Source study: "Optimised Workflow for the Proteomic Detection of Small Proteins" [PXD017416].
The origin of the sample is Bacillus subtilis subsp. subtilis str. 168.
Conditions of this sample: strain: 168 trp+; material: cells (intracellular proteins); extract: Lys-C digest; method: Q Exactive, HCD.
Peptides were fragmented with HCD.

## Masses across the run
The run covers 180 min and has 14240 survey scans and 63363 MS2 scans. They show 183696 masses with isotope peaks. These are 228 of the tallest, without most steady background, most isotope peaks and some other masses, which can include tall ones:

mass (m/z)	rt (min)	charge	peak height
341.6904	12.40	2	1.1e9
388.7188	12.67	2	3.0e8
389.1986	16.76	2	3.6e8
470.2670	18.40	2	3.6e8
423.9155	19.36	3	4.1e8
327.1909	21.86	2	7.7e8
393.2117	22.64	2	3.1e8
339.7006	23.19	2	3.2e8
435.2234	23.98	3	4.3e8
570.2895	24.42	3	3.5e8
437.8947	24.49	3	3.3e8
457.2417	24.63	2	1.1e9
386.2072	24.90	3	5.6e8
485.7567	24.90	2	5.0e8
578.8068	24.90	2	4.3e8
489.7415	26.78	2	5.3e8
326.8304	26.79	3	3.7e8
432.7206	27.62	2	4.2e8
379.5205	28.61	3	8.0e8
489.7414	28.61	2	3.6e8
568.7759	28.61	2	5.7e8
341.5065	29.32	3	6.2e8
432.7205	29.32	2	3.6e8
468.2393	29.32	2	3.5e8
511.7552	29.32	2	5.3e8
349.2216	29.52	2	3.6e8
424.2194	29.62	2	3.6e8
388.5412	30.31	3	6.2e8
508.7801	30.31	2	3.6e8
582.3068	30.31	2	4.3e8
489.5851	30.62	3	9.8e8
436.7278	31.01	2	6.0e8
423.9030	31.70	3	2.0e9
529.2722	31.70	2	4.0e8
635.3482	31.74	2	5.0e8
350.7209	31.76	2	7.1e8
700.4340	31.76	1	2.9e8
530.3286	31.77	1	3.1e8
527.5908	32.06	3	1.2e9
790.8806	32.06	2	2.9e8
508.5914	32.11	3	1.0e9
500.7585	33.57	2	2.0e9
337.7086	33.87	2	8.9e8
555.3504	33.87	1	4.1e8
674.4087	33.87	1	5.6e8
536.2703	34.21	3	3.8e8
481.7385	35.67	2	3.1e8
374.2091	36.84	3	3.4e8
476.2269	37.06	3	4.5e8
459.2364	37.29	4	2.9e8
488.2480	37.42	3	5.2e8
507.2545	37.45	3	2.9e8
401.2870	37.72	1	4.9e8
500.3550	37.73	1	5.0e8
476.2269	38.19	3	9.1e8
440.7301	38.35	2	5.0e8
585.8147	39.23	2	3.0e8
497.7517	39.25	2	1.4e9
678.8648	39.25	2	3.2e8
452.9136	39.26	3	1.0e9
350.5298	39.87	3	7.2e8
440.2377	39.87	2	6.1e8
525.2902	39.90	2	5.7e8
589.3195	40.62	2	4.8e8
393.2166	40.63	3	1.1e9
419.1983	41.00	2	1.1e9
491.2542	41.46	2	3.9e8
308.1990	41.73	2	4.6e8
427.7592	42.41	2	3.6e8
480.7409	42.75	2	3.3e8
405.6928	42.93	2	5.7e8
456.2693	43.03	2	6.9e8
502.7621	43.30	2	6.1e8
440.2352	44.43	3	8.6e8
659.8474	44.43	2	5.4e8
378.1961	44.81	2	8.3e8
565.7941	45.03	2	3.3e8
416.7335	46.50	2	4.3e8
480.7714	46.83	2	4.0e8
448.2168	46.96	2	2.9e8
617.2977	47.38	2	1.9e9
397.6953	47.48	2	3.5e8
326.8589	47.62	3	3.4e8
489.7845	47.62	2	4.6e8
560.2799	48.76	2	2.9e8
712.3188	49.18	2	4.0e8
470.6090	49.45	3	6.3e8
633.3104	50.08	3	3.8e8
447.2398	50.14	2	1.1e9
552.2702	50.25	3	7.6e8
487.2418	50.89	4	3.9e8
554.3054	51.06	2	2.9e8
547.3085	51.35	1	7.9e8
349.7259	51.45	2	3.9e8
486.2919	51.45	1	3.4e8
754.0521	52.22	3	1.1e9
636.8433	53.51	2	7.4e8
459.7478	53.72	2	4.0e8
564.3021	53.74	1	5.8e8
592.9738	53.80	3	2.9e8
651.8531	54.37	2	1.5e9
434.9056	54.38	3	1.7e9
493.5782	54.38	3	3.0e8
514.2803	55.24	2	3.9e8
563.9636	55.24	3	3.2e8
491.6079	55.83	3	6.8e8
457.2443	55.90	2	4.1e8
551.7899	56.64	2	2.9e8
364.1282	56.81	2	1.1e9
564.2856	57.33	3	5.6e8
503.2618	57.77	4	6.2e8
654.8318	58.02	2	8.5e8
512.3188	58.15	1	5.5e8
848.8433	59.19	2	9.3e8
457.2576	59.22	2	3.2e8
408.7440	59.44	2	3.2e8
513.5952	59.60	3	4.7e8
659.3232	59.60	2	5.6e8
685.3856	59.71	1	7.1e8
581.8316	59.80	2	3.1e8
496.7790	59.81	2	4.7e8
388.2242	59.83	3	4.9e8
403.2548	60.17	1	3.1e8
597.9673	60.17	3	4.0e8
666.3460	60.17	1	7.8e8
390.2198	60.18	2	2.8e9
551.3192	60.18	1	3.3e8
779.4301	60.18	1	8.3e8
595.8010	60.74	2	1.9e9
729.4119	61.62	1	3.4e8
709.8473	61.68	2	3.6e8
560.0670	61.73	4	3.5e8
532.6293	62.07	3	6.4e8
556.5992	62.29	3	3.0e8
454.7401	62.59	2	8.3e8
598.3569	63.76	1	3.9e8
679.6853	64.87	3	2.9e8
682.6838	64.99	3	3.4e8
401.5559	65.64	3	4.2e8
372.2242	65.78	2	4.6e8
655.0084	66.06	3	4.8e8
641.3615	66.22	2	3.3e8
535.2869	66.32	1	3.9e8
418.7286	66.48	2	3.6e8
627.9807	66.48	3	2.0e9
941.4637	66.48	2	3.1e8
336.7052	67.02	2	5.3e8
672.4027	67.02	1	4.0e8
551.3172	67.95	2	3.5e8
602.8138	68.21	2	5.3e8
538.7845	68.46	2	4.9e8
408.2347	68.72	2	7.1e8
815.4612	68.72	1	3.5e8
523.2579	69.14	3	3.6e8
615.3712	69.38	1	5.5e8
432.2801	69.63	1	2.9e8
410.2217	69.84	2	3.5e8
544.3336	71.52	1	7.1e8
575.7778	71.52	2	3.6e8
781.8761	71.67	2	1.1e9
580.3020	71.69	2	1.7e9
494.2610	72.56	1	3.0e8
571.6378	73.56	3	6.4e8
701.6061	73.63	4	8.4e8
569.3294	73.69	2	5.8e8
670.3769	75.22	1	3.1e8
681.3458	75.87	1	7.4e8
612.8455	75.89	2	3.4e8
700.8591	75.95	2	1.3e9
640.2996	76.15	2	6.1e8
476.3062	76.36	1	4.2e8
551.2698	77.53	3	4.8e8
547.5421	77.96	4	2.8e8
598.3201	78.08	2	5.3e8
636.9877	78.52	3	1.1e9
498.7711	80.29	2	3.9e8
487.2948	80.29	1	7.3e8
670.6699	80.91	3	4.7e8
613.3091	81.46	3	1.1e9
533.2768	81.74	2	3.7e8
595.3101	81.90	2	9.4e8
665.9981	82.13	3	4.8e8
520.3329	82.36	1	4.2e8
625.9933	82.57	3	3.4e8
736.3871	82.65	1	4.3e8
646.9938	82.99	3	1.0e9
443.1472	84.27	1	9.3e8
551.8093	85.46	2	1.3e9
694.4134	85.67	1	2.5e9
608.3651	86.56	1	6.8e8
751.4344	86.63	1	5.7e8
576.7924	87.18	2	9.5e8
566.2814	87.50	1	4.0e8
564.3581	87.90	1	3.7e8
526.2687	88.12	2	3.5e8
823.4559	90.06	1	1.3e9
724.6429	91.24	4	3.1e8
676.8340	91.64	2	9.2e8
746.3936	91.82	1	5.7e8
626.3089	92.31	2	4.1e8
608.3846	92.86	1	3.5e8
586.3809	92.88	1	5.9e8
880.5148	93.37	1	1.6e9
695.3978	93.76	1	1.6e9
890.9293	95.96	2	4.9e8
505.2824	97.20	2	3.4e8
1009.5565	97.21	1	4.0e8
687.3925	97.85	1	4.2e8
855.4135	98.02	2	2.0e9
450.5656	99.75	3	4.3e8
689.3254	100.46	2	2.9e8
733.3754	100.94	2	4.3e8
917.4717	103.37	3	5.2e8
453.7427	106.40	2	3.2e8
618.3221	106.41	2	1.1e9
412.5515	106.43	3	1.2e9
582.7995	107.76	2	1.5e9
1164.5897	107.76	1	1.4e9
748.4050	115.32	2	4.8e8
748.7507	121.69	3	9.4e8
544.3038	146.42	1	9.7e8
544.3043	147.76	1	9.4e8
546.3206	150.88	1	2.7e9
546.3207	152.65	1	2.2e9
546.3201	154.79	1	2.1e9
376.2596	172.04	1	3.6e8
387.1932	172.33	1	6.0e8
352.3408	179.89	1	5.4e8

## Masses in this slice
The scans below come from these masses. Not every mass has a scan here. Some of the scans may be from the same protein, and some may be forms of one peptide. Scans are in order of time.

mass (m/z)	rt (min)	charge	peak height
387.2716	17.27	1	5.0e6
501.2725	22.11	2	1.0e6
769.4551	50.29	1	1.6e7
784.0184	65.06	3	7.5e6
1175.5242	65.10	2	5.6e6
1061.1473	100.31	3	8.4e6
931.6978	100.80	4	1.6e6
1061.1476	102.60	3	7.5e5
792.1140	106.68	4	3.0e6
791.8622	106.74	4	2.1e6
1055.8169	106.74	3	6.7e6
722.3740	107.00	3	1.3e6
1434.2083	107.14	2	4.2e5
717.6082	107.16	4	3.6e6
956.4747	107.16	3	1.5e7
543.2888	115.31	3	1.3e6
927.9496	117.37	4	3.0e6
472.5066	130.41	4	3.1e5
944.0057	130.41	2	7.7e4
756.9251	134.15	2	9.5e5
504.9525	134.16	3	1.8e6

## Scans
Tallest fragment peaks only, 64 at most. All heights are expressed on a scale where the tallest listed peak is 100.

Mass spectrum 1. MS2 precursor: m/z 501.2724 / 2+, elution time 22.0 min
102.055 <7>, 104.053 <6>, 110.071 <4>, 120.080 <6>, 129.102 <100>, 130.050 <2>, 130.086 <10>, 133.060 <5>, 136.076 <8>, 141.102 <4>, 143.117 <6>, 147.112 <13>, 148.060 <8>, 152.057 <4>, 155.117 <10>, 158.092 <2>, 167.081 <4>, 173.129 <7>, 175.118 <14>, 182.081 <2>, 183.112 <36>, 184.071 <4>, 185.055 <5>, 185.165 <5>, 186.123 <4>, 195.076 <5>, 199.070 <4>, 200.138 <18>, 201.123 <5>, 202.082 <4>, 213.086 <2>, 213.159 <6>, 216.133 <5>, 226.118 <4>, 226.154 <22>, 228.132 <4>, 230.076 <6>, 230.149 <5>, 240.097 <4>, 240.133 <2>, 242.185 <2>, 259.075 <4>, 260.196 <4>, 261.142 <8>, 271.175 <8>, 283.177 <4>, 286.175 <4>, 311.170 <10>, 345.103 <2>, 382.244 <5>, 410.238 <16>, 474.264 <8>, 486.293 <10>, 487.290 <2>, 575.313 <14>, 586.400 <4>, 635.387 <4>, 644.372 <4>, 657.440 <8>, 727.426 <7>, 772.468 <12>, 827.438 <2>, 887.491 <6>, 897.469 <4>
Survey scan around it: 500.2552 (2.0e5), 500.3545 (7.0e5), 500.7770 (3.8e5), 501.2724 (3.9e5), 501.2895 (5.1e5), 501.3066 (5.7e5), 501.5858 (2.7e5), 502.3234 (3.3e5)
Peak annotations:
| m/z | ion |
|---|---|
| 129.102 | y1-18 |
| 130.086 | y1-17 |
| 147.112 | y1 |
| 202.082 | a2 |
| 230.076 | b2 |
| 345.103 | b3 |
| 586.400 | y5 |
| 657.440 | y6 |
| 772.468 | y7 |
| 887.491 | y8 |
Best candidate: NDDAIRAVK
Probability correct: 80%

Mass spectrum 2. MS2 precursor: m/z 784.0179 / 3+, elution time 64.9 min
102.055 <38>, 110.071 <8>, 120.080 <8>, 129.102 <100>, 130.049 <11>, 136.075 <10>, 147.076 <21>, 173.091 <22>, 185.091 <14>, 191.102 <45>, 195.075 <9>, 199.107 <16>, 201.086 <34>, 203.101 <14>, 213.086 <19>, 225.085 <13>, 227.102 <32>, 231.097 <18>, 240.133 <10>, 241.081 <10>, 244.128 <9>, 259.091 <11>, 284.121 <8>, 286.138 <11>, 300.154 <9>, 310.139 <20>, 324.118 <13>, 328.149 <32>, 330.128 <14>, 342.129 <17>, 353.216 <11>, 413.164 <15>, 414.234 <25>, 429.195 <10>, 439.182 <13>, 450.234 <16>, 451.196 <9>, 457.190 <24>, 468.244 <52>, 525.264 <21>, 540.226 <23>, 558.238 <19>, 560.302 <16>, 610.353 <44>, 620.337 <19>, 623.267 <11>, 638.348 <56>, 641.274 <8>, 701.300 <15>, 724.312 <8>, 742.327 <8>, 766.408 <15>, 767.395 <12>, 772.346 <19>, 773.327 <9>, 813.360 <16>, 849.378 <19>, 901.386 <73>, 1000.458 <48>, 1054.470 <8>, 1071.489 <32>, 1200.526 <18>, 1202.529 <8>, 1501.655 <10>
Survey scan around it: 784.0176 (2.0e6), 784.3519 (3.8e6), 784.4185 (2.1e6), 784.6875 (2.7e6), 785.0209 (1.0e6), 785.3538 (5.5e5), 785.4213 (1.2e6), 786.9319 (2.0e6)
Peak annotations:
| m/z | ion |
|---|---|
| 102.055 | imm. E |
| 120.080 | b2-18(2+) |
| 173.091 | y2-18 |
| 191.102 | y2 |
| 240.133 | b2-17 |
| 300.154 | internal AEV |
| 310.139 | internal PET-18 |
| 328.149 | internal PET |
| 330.128 | internal EEA |
| 429.195 | internal EAEV |
| 451.196 | b8(2+) |
| 457.190 | internal PETE |
| 558.238 | internal PETET |
| 701.300 | b6 |
| 742.327 | b14-18(2+) |
| 772.346 | b7 |
| 849.378 | y8 |
| 901.386 | b8 |
| 1000.458 | b9 |
| 1054.470 | b10-17 |
| 1071.489 | b10 |
| 1200.526 | b11 |
| 1501.655 | b14 |
Best candidate: KQGEEEAEVAEETAPETETTTA
Probability correct: 90%

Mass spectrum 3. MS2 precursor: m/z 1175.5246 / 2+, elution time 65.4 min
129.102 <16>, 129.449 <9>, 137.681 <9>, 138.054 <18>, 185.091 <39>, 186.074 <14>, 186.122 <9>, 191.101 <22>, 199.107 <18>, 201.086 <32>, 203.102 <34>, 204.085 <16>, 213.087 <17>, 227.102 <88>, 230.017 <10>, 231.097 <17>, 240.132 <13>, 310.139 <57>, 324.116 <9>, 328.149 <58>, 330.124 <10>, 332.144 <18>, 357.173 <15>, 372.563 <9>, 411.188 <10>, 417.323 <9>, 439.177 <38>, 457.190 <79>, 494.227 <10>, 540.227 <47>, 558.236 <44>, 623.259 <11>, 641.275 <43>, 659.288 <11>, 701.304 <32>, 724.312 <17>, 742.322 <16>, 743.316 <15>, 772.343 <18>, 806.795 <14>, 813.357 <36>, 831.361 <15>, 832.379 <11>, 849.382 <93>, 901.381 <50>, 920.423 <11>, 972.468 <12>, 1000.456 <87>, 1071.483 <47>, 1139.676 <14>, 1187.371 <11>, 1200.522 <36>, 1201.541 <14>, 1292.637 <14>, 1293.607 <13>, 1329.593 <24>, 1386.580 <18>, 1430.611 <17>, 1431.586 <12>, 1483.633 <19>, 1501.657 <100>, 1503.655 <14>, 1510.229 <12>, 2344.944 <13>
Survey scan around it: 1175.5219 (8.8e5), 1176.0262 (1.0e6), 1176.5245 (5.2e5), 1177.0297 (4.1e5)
Same neutral mass as scan 2, at another charge and at about the same time. The peaks in common include that scan's b7, b8, b9, b10, b11, b14, y2 and y8.
Peak annotations:
| m/z | ion |
|---|---|
| 191.101 | y2 |
| 240.132 | b2-17 |
| 310.139 | internal PET-18 |
| 328.149 | internal PET |
| 332.144 | internal TET |
| 457.190 | internal PETE |
| 558.236 | internal PETET |
| 659.288 | internal PETETT |
| 701.304 | b6 |
| 742.322 | b14-18(2+) |
| 772.343 | b7 |
| 831.361 | y8-18 |
| 849.382 | y8 |
| 901.381 | b8 |
| 920.423 | y9 |
| 1000.456 | b9 |
| 1071.483 | b10 |
| 1200.522 | b11 |
| 1329.593 | b12 |
| 1430.611 | b13 |
| 1483.633 | b14-18 |
| 1501.657 | b14 |
Best candidate: KQGEEEAEVAEETAPETETTTA
Probability correct: 90%

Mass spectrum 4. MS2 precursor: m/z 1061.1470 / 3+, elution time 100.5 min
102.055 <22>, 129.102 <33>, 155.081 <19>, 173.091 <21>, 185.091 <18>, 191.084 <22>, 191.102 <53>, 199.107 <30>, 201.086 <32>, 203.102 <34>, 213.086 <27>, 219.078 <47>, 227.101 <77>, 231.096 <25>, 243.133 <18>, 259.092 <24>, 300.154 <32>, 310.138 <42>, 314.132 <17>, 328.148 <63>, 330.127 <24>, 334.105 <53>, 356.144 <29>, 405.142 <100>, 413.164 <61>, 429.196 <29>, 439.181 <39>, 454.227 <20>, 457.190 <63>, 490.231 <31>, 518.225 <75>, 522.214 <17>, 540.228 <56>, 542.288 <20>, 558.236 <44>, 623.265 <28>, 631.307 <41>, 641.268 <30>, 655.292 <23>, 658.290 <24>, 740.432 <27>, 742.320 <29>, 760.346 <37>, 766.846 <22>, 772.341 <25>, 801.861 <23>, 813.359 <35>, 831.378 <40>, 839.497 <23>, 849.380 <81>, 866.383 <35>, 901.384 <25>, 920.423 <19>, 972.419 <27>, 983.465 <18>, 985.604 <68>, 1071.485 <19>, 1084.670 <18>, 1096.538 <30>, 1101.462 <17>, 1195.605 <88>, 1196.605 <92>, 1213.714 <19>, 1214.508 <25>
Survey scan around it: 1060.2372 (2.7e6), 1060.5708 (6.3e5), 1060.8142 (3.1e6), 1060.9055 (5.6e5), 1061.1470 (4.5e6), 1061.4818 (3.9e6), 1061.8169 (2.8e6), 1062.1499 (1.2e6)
Peak annotations:
| m/z | ion |
|---|---|
| 102.055 | imm. E |
| 155.081 | b2-64 |
| 173.091 | y2-18 |
| 191.084 | a2 |
| 191.102 | y2 |
| 219.078 | b2 |
| 300.154 | internal DAI |
| 310.138 | internal PET-18 |
| 328.148 | internal PET |
| 330.127 | internal EEA |
| 334.105 | b3 |
| 405.142 | b4 |
| 429.196 | internal EAEV |
| 454.227 | b5-64 |
| 457.190 | internal PETE |
| 490.231 | a5 |
| 518.225 | b5 |
| 558.236 | internal PETET |
| 631.307 | b6 |
| 760.346 | b7 |
| 801.861 | b15(2+) |
| 831.378 | b8 |
| 849.380 | y8 |
| 866.383 | b16(2+) |
| 920.423 | y9 |
| 1071.485 | b20-18(2+) |
Best candidate: M[Oxidation]ADAILEAKQGEEEAEVAEETAPETETTTA at M+1
Probability correct: 90%

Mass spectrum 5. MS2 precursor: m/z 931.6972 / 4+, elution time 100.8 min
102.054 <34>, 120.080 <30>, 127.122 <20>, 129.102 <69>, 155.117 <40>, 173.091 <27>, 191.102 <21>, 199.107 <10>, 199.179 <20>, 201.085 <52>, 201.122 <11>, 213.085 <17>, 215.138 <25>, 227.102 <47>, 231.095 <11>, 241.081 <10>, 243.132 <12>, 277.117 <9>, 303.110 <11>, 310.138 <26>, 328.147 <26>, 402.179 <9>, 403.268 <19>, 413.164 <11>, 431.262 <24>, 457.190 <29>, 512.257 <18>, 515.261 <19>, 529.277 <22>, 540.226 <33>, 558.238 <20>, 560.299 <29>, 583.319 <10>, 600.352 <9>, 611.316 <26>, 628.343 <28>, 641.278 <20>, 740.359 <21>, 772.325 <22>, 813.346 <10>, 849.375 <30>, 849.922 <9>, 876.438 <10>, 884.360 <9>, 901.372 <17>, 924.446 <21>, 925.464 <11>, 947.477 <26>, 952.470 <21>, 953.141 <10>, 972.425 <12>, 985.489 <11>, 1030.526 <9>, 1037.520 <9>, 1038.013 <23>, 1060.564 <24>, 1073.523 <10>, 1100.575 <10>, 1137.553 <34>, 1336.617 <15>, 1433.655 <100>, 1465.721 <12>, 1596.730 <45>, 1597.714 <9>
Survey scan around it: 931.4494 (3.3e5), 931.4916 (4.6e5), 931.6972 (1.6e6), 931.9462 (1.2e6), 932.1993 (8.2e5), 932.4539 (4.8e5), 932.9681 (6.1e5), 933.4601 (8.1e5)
Peak annotations:
| m/z | ion |
|---|---|
| 102.054 | imm. E |
| 173.091 | y2-18 |
| 191.102 | y2 |
| 199.179 | a2 |
| 849.375 | y8 |
| 876.438 | b8 |
| 947.477 | b9 |
| 1037.520 | b19(2+) |
| 1038.013 | b19(2+) iso1 |
| 1060.564 | b10 |
| 1137.553 | b21(2+) |
Best candidate: LLTSKM[Oxidation]ADAILEAKQGEEEAEVAEETAPETETTTA at M+1
Probability correct: 60%

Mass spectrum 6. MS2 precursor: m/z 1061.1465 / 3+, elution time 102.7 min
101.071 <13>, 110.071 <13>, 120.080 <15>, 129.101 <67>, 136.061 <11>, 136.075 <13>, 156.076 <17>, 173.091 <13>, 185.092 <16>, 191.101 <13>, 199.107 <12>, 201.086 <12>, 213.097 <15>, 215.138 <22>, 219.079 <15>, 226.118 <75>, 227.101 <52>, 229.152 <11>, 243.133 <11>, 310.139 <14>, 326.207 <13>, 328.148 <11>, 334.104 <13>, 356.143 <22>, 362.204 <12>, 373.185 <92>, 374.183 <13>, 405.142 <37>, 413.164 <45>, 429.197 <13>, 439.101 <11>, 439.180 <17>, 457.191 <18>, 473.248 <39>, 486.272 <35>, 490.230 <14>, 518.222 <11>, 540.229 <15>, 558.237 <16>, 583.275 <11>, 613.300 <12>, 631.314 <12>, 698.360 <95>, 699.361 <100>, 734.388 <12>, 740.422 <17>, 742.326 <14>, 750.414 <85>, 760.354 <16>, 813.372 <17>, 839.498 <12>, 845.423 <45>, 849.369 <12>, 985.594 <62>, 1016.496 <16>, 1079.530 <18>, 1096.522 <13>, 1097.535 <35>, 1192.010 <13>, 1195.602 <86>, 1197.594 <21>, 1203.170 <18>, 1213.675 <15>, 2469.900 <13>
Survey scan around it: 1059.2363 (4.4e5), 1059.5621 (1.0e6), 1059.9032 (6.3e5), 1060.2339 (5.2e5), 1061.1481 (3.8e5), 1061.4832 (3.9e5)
Peak annotations:
| m/z | ion |
|---|---|
| 101.071 | imm. Q |
| 173.091 | y2-18 |
| 191.101 | y2 |
| 219.079 | b2 |
| 334.104 | b3 |
| 405.142 | b4 |
| 490.230 | a5 |
| 518.222 | b5 |
| 613.300 | b6-18 |
| 631.314 | b6 |
| 742.326 | b7-18 |
| 760.354 | b7 |
| 813.372 | b8-18 |
| 849.369 | y8 |
Best candidate: M[Oxidation]ADAILEAKQGEEEAEVAEETAPETETTTA at M+1
Probability correct: 90%

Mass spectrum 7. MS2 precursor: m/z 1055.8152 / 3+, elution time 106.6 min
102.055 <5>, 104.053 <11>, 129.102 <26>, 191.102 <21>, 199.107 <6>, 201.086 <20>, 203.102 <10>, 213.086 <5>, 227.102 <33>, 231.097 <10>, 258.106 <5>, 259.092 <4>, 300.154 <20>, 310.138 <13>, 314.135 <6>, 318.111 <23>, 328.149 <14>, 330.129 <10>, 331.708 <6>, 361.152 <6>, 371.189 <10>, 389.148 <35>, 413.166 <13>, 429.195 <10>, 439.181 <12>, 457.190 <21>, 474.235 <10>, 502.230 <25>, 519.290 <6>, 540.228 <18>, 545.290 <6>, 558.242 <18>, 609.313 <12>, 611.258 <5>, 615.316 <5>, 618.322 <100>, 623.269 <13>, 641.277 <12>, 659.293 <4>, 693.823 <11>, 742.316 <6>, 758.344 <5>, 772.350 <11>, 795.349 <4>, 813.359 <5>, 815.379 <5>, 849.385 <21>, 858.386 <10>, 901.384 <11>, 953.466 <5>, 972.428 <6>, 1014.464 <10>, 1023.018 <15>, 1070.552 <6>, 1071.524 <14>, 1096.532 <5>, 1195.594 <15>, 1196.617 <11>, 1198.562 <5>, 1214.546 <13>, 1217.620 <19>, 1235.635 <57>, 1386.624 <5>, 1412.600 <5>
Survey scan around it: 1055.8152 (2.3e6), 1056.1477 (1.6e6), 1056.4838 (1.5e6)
Peak annotations:
| m/z | ion |
|---|---|
| 102.055 | imm. E |
| 104.053 | imm. M |
| 191.102 | y2 |
| 258.106 | internal ADA |
| 300.154 | internal DAI |
| 310.138 | internal PET-18 |
| 318.111 | b3 |
| 328.149 | internal PET |
| 330.129 | internal EEA |
| 361.152 | a4 |
| 371.189 | internal ADAI |
| 389.148 | b4 |
| 429.195 | internal EAEV |
| 457.190 | internal PETE |
| 474.235 | a5 |
| 502.230 | b5 |
| 558.242 | internal PETET |
| 615.316 | b6 |
| 693.823 | b13(2+) |
| 758.344 | b14(2+) |
| 849.385 | y8 |
| 858.386 | b16(2+) |
| 1198.562 | b23-17(2+) |
| 1386.624 | b26(2+) |
Best candidate: MADAILEAKQGEEEAEVAEETAPETETTTA at M+1
Probability correct: 90%

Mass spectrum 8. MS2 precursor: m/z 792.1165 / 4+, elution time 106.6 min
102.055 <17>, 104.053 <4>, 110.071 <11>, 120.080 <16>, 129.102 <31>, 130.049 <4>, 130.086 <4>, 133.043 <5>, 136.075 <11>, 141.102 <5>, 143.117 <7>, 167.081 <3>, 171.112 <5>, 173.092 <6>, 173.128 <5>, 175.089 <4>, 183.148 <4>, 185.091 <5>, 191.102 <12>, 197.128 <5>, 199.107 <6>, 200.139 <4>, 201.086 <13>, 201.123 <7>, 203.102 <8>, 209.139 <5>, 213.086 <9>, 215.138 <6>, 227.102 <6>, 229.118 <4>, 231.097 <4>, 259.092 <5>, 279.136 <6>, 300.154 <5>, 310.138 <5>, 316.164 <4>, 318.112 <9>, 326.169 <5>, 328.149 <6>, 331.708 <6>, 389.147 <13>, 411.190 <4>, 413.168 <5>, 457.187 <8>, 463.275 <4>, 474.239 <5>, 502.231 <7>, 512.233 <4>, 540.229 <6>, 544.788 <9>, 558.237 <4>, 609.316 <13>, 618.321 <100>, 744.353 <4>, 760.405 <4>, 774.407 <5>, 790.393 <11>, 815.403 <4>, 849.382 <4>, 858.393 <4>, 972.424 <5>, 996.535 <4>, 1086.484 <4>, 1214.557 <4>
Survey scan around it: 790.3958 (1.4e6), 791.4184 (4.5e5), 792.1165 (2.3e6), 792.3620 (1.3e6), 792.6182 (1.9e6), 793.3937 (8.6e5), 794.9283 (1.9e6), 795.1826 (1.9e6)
Peak annotations:
| m/z | ion |
|---|---|
| 102.055 | imm. E |
| 104.053 | imm. M |
| 173.092 | y2-18 |
| 175.089 | a2 |
| 191.102 | y2 |
| 318.112 | b3 |
| 389.147 | b4 |
| 474.239 | a5 |
| 502.231 | b5 |
| 744.353 | b7 |
| 815.403 | b8 |
| 849.382 | y8 |
| 858.393 | b16(2+) |
Best candidate: MADAILEAKQGEEEAEVAEETAPETETTTA at M+1
Probability correct: 90%

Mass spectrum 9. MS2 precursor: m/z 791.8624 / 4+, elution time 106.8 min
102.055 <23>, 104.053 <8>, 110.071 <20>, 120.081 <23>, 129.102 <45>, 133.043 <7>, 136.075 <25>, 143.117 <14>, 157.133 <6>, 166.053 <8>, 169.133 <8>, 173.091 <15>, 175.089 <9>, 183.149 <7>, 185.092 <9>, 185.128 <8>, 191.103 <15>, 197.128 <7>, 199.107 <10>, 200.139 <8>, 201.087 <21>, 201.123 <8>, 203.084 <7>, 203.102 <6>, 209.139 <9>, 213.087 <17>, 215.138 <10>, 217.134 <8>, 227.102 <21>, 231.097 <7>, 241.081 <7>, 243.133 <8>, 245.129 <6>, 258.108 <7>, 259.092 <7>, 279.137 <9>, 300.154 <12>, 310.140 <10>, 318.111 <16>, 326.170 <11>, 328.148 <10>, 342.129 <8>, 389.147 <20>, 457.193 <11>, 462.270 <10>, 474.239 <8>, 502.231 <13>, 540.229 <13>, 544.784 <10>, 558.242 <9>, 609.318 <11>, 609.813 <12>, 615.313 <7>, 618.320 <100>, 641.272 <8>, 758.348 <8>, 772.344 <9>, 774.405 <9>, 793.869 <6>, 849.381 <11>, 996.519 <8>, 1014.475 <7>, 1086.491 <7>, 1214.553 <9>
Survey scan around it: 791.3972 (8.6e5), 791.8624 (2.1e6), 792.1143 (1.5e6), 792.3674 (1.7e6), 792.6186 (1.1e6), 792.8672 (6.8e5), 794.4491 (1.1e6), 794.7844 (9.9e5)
Peak annotations:
| m/z | ion |
|---|---|
| 102.055 | imm. E |
| 104.053 | imm. M |
| 173.091 | y2-18 |
| 175.089 | a2 |
| 191.103 | y2 |
| 203.084 | b2 |
| 318.111 | b3 |
| 389.147 | b4 |
| 474.239 | a5 |
| 502.231 | b5 |
| 615.313 | b6 |
| 758.348 | b14(2+) |
| 793.869 | b15(2+) |
| 849.381 | y8 |
Best candidate: MADAILEAKQGEEEAEVAEETAPETETTTA
Probability correct: 90%

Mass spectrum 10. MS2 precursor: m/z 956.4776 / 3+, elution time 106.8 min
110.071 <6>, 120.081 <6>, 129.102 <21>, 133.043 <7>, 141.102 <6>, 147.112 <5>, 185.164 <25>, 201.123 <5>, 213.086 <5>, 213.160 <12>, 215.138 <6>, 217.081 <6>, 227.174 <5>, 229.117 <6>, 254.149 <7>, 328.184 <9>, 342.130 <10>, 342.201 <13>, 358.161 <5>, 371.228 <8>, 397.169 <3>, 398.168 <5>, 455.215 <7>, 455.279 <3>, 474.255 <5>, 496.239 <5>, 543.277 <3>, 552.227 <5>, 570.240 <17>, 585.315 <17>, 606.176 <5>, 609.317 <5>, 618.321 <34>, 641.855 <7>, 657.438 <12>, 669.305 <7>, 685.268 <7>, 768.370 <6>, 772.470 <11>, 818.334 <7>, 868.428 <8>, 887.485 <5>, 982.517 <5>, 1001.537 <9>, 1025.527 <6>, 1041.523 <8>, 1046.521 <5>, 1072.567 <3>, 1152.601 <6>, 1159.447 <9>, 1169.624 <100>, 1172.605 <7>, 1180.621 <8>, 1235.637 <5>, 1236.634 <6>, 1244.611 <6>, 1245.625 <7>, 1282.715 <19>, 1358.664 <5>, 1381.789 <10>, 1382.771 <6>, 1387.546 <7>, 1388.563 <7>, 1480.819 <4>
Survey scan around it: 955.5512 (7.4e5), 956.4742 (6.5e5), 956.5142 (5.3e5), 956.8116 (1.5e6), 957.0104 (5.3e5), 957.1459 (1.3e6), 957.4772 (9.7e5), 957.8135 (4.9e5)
Peak annotations:
| m/z | ion |
|---|---|
| 129.102 | y1-18 |
| 133.043 | imm. C(cam) |
| 147.112 | y1 |
| 185.164 | a2 |
| 201.123 | internal ID-28 |
| 213.086 | internal DP |
| 213.160 | b2 |
| 217.081 | internal DT |
| 229.117 | internal ID |
| 328.184 | b3 |
| 342.130 | internal PDE |
| 358.161 | internal DEI |
| 398.168 | internal PAND |
| 455.215 | internal PDEI |
| 543.277 | b5 |
| 570.240 | internal PDEID |
| 585.315 | y11(2+) |
| 641.855 | y12(2+) |
| 657.438 | y6 |
| 669.305 | internal PDEIDV |
| 772.470 | y7 |
| 818.334 | b7 |
| 887.485 | y8 |
| 1001.537 | y9 |
| 1025.527 | y19(2+) |
| 1072.567 | y10 |
| 1152.601 | y11-17 |
| 1159.447 | b10 |
| 1169.624 | y11 |
| 1282.715 | y12 |
| 1381.789 | y13 |
| 1387.546 | b12 |
| 1480.819 | y14 |
Best candidate: IVDTNC[Carbamidomethyl]DPDEIDVVIPANDDAIRAVK
Probability correct: 99%

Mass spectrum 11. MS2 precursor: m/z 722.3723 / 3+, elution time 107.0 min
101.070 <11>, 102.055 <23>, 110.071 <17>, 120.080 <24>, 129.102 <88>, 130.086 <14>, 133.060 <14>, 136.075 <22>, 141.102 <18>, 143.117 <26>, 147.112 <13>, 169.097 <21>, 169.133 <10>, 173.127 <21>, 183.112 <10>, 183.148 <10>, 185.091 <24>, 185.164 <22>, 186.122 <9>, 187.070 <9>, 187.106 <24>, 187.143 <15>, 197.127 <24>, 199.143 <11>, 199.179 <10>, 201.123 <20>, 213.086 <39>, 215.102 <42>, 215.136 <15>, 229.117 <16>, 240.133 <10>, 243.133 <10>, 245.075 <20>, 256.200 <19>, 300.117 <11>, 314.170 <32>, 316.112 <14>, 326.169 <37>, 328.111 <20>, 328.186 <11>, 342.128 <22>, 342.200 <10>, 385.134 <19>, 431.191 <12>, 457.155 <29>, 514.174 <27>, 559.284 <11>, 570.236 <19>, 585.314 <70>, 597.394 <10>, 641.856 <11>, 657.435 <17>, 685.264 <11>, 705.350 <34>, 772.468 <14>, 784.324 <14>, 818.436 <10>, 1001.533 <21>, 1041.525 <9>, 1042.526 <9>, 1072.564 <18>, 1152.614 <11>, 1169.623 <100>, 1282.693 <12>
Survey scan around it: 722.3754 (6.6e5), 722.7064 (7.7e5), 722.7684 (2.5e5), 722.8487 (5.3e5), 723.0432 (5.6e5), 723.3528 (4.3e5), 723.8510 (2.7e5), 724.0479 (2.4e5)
Relative to scan 10, this peptide measures about 702.32 Da lighter. Shared peaks include that scan's y6, y7, y9, y10, y11, y11(2+), y12 and y12(2+).
Peak annotations:
| m/z | ion |
|---|---|
| 102.055 | imm. E |
| 129.102 | y1-18 |
| 130.086 | y1-17 |
| 147.112 | y1 |
| 185.091 | a2 |
| 213.086 | b2 |
| 300.117 | a3 |
| 314.170 | internal DVV |
| 328.111 | b3 |
| 328.186 | internal IDV |
| 342.128 | internal PDE |
| 457.155 | b4 |
| 570.236 | b5 |
| 585.314 | y11(2+) |
| 641.856 | y12(2+) |
| 657.435 | y6 |
| 685.264 | b6 |
| 772.468 | y7 |
| 784.324 | b7 |
| 1001.533 | y9 |
| 1072.564 | y10 |
| 1169.623 | y11 |
| 1282.693 | y12 |
Best candidate: DPDEIDVVIPANDDAIRAVK
Probability correct: 99%

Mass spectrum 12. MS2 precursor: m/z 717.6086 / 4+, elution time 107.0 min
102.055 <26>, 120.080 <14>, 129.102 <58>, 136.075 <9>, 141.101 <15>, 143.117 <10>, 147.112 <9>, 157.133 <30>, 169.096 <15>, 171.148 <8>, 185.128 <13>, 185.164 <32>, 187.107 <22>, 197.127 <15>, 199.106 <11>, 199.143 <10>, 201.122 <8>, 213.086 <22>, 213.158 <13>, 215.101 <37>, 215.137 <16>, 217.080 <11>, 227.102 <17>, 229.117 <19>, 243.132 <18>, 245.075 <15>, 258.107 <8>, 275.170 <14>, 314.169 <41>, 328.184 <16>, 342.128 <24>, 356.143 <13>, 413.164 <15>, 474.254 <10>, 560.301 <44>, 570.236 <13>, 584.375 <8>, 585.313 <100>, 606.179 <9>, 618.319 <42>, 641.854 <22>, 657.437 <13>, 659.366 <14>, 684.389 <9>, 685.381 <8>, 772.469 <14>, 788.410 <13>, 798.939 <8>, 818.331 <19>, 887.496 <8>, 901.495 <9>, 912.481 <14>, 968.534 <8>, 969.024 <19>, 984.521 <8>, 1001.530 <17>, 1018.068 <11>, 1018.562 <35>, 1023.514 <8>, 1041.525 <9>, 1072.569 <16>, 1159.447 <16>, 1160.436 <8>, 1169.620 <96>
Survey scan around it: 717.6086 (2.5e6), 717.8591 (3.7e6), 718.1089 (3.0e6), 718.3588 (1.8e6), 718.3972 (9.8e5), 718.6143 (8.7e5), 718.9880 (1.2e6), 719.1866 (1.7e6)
The same neutral mass as scan 10, at another charge and at about the same time. Recurring here: that scan's y6, y7, y8, y9, y10, y11, y11(2+) and y12(2+).
Peak annotations:
| m/z | ion |
|---|---|
| 102.055 | imm. E |
| 129.102 | y1-18 |
| 147.112 | y1 |
| 185.164 | a2 |
| 213.158 | b2 |
| 314.169 | internal DVV |
| 328.184 | b3 |
| 342.128 | internal PDE |
| 570.236 | internal PDEID |
| 585.313 | y11(2+) |
| 641.854 | y12(2+) |
| 657.437 | y6 |
| 772.469 | y7 |
| 818.331 | b7 |
| 887.496 | y8 |
| 1001.530 | y9 |
| 1072.569 | y10 |
| 1159.447 | b10 |
| 1169.620 | y11 |
Best candidate: IVDTNC[Carbamidomethyl]DPDEIDVVIPANDDAIRAVK
Probability correct: 90%

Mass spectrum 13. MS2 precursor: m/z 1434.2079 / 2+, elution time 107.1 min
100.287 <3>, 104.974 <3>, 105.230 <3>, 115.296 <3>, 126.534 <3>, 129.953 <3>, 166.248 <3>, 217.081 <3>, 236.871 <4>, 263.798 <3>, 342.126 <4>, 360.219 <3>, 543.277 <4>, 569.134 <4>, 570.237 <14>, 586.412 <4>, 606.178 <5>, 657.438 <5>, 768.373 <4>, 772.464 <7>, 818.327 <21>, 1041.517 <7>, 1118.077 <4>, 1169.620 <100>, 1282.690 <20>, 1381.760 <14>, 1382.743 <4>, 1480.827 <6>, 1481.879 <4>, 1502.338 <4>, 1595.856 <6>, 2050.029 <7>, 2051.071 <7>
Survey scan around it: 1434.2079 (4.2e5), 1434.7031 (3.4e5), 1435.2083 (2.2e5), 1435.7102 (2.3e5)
The same neutral mass as scan 12, in a different charge state and at about the same time. Shared peaks include that scan's b7, y6, y7 and y11.
Peak annotations:
| m/z | ion |
|---|---|
| 217.081 | internal DT |
| 342.126 | internal PDE |
| 543.277 | b5 |
| 570.237 | internal PDEID |
| 586.412 | y5 |
| 657.438 | y6 |
| 772.464 | y7 |
| 818.327 | b7 |
| 1169.620 | y11 |
| 1282.690 | y12 |
| 1381.760 | y13 |
| 1480.827 | y14 |
| 1595.856 | y15 |
| 2050.029 | y19 |
Best candidate: IVDTNC[Carbamidomethyl]DPDEIDVVIPANDDAIRAVK
Probability correct: 90%

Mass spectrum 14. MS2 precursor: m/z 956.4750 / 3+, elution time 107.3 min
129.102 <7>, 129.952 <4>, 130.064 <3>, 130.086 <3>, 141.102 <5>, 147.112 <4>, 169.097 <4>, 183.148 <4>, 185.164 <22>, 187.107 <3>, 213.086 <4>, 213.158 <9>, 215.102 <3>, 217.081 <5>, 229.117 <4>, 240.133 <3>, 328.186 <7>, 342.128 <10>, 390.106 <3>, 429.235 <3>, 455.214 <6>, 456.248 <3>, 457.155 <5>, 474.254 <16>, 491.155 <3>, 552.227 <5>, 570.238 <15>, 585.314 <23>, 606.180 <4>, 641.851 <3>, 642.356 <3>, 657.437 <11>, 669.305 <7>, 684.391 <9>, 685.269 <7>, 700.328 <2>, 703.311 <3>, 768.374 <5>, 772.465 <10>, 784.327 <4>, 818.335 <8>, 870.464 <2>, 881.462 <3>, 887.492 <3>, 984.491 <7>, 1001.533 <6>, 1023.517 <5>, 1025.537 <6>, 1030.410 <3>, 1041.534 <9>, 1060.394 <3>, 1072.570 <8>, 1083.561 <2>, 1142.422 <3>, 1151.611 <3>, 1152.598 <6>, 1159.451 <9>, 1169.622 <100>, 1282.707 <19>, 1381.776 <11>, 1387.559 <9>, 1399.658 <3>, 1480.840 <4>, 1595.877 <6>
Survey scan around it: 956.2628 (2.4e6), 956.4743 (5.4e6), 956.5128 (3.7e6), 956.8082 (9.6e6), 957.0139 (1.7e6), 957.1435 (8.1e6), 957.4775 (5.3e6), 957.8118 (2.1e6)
The same neutral mass as scan 13, at another charge and at about the same time. Recurring here: that scan's b7, y6, y7, y11, y12, y13, y14 and y15.
Peak annotations:
| m/z | ion |
|---|---|
| 129.102 | y1-18 |
| 130.086 | y1-17 |
| 141.102 | internal PA-28 |
| 147.112 | y1 |
| 169.097 | internal PA |
| 185.164 | a2 |
| 187.107 | internal VD-28 |
| 213.086 | internal DP |
| 213.158 | b2 |
| 215.102 | internal VD |
| 217.081 | internal DT |
| 229.117 | internal ID |
| 328.186 | b3 |
| 342.128 | internal PDE |
| 390.106 | internal NC[Carbamidomethyl]D |
| 429.235 | b4 |
| 455.214 | internal PDEI |
| 457.155 | internal DPDE |
| 491.155 | internal DTNC[Carbamidomethyl] |
| 570.238 | internal PDEID |
| 585.314 | y11(2+) |
| 641.851 | y12(2+) |
| 642.356 | y12(2+) iso1 |
| 657.437 | y6 |
| 669.305 | internal PDEIDV |
| 703.311 | b6 |
| 772.465 | y7 |
| 818.335 | b7 |
| 870.464 | y8-17 |
| 887.492 | y8 |
| 1001.533 | y9 |
| 1025.537 | y19(2+) |
| 1030.410 | b9 |
| 1072.570 | y10 |
| 1142.422 | b10-17 |
| 1151.611 | y11-18 |
| 1152.598 | y11-17 |
| 1159.451 | b10 |
| 1169.622 | y11 |
| 1282.707 | y12 |
| 1381.776 | y13 |
| 1387.559 | b12 |
| 1480.840 | y14 |
| 1595.877 | y15 |
Best candidate: IVDTNC[Carbamidomethyl]DPDEIDVVIPANDDAIRAVK
Probability correct: 99%

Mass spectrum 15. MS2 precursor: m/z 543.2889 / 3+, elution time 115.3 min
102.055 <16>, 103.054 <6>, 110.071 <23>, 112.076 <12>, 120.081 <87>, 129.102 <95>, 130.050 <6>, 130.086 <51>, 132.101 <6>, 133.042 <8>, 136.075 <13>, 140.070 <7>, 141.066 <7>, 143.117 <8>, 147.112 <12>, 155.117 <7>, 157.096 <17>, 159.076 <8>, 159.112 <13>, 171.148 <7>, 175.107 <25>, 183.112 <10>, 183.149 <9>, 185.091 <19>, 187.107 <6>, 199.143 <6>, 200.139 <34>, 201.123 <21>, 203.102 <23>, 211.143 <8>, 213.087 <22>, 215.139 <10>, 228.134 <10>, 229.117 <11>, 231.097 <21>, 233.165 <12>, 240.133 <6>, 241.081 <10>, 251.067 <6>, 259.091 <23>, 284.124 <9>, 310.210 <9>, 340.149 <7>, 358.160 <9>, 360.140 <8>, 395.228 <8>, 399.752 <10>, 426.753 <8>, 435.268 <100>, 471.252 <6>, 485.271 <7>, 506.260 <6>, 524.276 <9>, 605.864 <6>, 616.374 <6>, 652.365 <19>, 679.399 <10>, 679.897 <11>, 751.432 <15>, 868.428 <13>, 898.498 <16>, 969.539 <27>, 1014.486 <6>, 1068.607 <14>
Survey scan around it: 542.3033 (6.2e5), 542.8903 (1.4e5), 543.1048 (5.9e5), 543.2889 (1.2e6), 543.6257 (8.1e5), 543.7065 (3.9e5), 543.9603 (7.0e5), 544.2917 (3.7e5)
Peak annotations:
| m/z | ion |
|---|---|
| 102.055 | imm. E |
| 120.081 | imm. F |
| 129.102 | y1-18 |
| 130.086 | y1-17 |
| 147.112 | y1 |
| 175.107 | a2 |
| 185.091 | b2-18 |
| 203.102 | b2 |
| 340.149 | internal EEV-18 |
| 358.160 | internal EEV |
| 360.140 | internal TEE |
| 395.228 | y3 |
| 485.271 | y8(2+) |
| 506.260 | y4-18 |
| 652.365 | y5 |
| 751.432 | y6 |
| 898.498 | y7 |
| 969.539 | y8 |
| 1068.607 | y9 |
Best candidate: TTEEVVAFVKETFK
Probability correct: 99%

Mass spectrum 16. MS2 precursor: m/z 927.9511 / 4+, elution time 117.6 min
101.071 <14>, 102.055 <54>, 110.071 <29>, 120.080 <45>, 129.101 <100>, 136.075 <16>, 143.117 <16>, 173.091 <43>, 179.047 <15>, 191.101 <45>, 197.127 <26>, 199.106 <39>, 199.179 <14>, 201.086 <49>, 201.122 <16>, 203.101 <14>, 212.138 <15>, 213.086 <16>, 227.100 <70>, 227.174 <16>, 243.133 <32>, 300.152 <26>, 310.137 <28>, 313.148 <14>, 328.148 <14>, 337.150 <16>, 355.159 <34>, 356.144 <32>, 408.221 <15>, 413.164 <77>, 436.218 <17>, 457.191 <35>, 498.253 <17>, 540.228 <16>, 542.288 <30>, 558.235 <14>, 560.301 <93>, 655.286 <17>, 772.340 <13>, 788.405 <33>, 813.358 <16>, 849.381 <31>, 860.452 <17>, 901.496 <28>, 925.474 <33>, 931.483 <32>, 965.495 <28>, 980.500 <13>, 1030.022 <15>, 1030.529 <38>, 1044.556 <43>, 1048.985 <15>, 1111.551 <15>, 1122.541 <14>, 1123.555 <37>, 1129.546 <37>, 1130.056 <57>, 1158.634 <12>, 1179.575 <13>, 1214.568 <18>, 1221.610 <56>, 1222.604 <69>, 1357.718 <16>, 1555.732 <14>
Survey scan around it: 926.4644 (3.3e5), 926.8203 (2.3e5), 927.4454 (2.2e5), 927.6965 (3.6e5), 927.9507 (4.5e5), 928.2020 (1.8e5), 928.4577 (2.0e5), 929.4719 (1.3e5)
Peak annotations:
| m/z | ion |
|---|---|
| 101.071 | imm. Q |
| 102.055 | imm. E |
| 173.091 | y2-18 |
| 191.101 | y2 |
| 199.179 | a2 |
| 227.174 | b2 |
| 849.381 | y8 |
| 860.452 | b8 |
| 931.483 | b9 |
| 1044.556 | b10 |
| 1129.546 | b21(2+) |
| 1130.056 | b21(2+) iso1 |
| 1357.718 | b13 |
Best candidate: LLTSKMADAILEAKQGEEEAEVAEETAPETETTTA at M+2
Probability correct: 55%

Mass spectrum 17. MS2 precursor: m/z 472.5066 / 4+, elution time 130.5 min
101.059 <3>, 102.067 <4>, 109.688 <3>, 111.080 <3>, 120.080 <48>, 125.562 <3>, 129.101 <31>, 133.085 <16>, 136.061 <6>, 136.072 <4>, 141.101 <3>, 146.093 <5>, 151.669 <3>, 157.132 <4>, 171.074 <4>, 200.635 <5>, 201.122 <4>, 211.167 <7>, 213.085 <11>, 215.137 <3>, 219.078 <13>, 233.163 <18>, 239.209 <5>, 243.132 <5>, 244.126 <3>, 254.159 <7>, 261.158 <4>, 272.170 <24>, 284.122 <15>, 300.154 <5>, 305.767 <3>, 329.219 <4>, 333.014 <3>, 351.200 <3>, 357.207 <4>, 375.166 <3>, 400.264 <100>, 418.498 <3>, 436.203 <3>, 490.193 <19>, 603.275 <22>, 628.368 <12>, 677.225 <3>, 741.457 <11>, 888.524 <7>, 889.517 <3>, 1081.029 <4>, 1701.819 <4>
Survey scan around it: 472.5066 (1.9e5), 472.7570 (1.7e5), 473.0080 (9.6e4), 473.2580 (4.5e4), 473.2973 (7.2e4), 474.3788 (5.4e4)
Peak annotations:
| m/z | ion |
|---|---|
| 120.080 | imm. F |
| 129.101 | y1-18 |
| 200.635 | y3(2+) |
| 213.085 | internal PD |
| 219.078 | a2 |
| 233.163 | internal LF-28 |
| 244.126 | internal KD |
| 254.159 | internal PR |
| 261.158 | internal LF |
| 284.122 | internal PDA |
| 300.154 | internal DAL |
| 357.207 | internal KDL |
| 375.166 | b3 |
| 400.264 | y3 |
| 490.193 | b4 |
| 603.275 | b5 |
| 628.368 | y5 |
| 741.457 | y6 |
| 888.524 | y7 |
Best candidate: DMKDLPDALFIIDPRK
Probability correct: 90%

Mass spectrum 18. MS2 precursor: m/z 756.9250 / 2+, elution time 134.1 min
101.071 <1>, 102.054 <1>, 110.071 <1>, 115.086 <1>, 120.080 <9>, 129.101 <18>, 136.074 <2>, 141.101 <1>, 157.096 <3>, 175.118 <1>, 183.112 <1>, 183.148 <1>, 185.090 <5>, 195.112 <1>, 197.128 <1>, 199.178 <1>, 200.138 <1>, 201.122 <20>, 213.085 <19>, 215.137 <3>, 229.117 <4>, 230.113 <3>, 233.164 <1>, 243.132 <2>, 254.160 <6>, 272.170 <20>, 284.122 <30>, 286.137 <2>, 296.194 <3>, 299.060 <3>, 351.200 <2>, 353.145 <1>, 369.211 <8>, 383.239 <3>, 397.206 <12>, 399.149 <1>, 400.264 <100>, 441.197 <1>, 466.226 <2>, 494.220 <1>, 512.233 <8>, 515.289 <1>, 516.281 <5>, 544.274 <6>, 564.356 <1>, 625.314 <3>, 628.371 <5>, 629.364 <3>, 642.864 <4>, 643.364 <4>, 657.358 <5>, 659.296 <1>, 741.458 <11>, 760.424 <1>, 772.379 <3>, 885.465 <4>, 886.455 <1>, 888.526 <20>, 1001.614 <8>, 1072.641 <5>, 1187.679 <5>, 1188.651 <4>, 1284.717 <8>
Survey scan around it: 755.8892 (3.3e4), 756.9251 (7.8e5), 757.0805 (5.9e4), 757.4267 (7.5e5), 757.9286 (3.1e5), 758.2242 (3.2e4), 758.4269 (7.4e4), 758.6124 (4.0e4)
Against scan 17, this peptide measures about 374.16 Da lighter. The peaks in common include scan 17's y3, y5, y6 and y7. Shifted by that mass: scan 17's b5 to 229.117 (b2 here).
Peak annotations:
| m/z | ion |
|---|---|
| 120.080 | imm. F |
| 129.101 | y1-18 |
| 185.090 | internal PD-28 |
| 201.122 | a2 |
| 213.085 | internal PD |
| 229.117 | b2 |
| 254.160 | internal PR |
| 284.122 | internal PDA |
| 383.239 | y3-17 |
| 397.206 | internal LPDA |
| 400.264 | y3 |
| 441.197 | b4 |
| 494.220 | b5-18 |
| 512.233 | b5 |
| 515.289 | y4 |
| 544.274 | internal PDALF |
| 625.314 | b6 |
| 628.371 | y5 |
| 642.864 | y11(2+) |
| 643.364 | y11(2+) iso1 |
| 657.358 | internal PDALFI |
| 741.458 | y6 |
| 772.379 | b7 |
| 885.465 | b8 |
| 888.526 | y7 |
| 1001.614 | y8 |
| 1072.641 | y9 |
| 1187.679 | y10 |
| 1284.717 | y11 |
Best candidate: DLPDALFIIDPRK
Probability correct: 99%

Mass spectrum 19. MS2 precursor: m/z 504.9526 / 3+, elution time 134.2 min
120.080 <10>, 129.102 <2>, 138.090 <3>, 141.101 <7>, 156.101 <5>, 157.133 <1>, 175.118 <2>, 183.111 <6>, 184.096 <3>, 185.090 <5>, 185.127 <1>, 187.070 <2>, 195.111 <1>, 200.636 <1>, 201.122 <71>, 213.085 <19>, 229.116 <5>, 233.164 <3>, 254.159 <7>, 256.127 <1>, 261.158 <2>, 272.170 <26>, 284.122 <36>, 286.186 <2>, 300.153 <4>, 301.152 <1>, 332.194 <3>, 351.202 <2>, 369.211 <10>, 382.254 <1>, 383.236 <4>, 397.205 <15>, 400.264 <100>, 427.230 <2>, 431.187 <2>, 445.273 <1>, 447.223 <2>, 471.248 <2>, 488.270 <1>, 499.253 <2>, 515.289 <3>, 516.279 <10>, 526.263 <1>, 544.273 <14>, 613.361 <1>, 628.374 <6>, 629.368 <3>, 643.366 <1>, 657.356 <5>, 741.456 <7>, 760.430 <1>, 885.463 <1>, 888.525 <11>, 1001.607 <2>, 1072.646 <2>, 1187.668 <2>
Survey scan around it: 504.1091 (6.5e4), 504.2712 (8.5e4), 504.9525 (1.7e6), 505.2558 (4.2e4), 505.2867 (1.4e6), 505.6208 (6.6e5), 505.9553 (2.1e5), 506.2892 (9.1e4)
Same neutral mass as scan 18, in a different charge state and at about the same time. Shared peaks include scan 18's y3, y4, y5, y6, y7, y8, y9 and y10.
Peak annotations:
| m/z | ion |
|---|---|
| 120.080 | imm. F |
| 129.102 | y1-18 |
| 157.133 | internal AL-28 |
| 185.090 | internal PD-28 |
| 185.127 | internal AL |
| 187.070 | internal DA |
| 200.636 | y3(2+) |
| 201.122 | a2 |
| 213.085 | internal PD |
| 229.116 | b2 |
| 233.164 | internal LF-28 |
| 254.159 | internal PR |
| 261.158 | internal LF |
| 284.122 | internal PDA |
| 286.186 | y2-17 |
| 300.153 | internal DAL |
| 332.194 | internal ALF |
| 382.254 | y3-18 |
| 383.236 | y3-17 |
| 397.205 | internal LPDA |
| 400.264 | y3 |
| 447.223 | internal DALF |
| 515.289 | y4 |
| 544.273 | internal PDALF |
| 628.374 | y5 |
| 657.356 | internal PDALFI |
| 741.456 | y6 |
| 885.463 | b8 |
| 888.525 | y7 |
| 1001.607 | y8 |
| 1072.646 | y9 |
| 1187.668 | y10 |
Best candidate: DLPDALFIIDPRK
Probability correct: 99%

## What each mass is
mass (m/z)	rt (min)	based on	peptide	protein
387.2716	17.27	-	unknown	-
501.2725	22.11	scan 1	NDDAIRAVK (uncertain)	rpsB, if the peptide is right
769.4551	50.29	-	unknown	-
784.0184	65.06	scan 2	KQGEEEAEVAEETAPETETTTA	rpsB
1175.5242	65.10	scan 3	KQGEEEAEVAEETAPETETTTA	rpsB
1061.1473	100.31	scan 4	M[Oxidation]ADAILEAKQGEEEAEVAEETAPETETTTA at M+1	rpsB
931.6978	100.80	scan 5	LLTSKM[Oxidation]ADAILEAKQGEEEAEVAEETAPETETTTA at M+1 (uncertain)	rpsB, if the peptide is right
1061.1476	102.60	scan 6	M[Oxidation]ADAILEAKQGEEEAEVAEETAPETETTTA at M+1	rpsB
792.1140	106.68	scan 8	MADAILEAKQGEEEAEVAEETAPETETTTA at M+1	rpsB
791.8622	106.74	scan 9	MADAILEAKQGEEEAEVAEETAPETETTTA	rpsB
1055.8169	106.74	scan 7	MADAILEAKQGEEEAEVAEETAPETETTTA at M+1	rpsB
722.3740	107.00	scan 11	DPDEIDVVIPANDDAIRAVK	rpsB
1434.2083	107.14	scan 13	IVDTNC[Carbamidomethyl]DPDEIDVVIPANDDAIRAVK	rpsB
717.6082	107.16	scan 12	IVDTNC[Carbamidomethyl]DPDEIDVVIPANDDAIRAVK	rpsB
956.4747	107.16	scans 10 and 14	IVDTNC[Carbamidomethyl]DPDEIDVVIPANDDAIRAVK	rpsB
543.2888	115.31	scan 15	TTEEVVAFVKETFK	ptsI
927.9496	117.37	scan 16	LLTSKMADAILEAKQGEEEAEVAEETAPETETTTA at M+2 (uncertain)	rpsB, if the peptide is right
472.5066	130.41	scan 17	DMKDLPDALFIIDPRK	rpsB
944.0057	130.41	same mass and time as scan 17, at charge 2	DMKDLPDALFIIDPRK	rpsB
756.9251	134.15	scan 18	DLPDALFIIDPRK	rpsB
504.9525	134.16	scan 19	DLPDALFIIDPRK	rpsB

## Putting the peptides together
- Scans 2, 3, 4, 6, 7, 8, 9, 10, 11, 12, 13, 14, 17, 18 and 19: 6 peptides of Small ribosomal subunit protein uS2 (rpsB, P21464). These scans cover residues 153-168, 186-211 and 217-246 of its 246 residues. Scans 1, 5 and 16 may belong here too.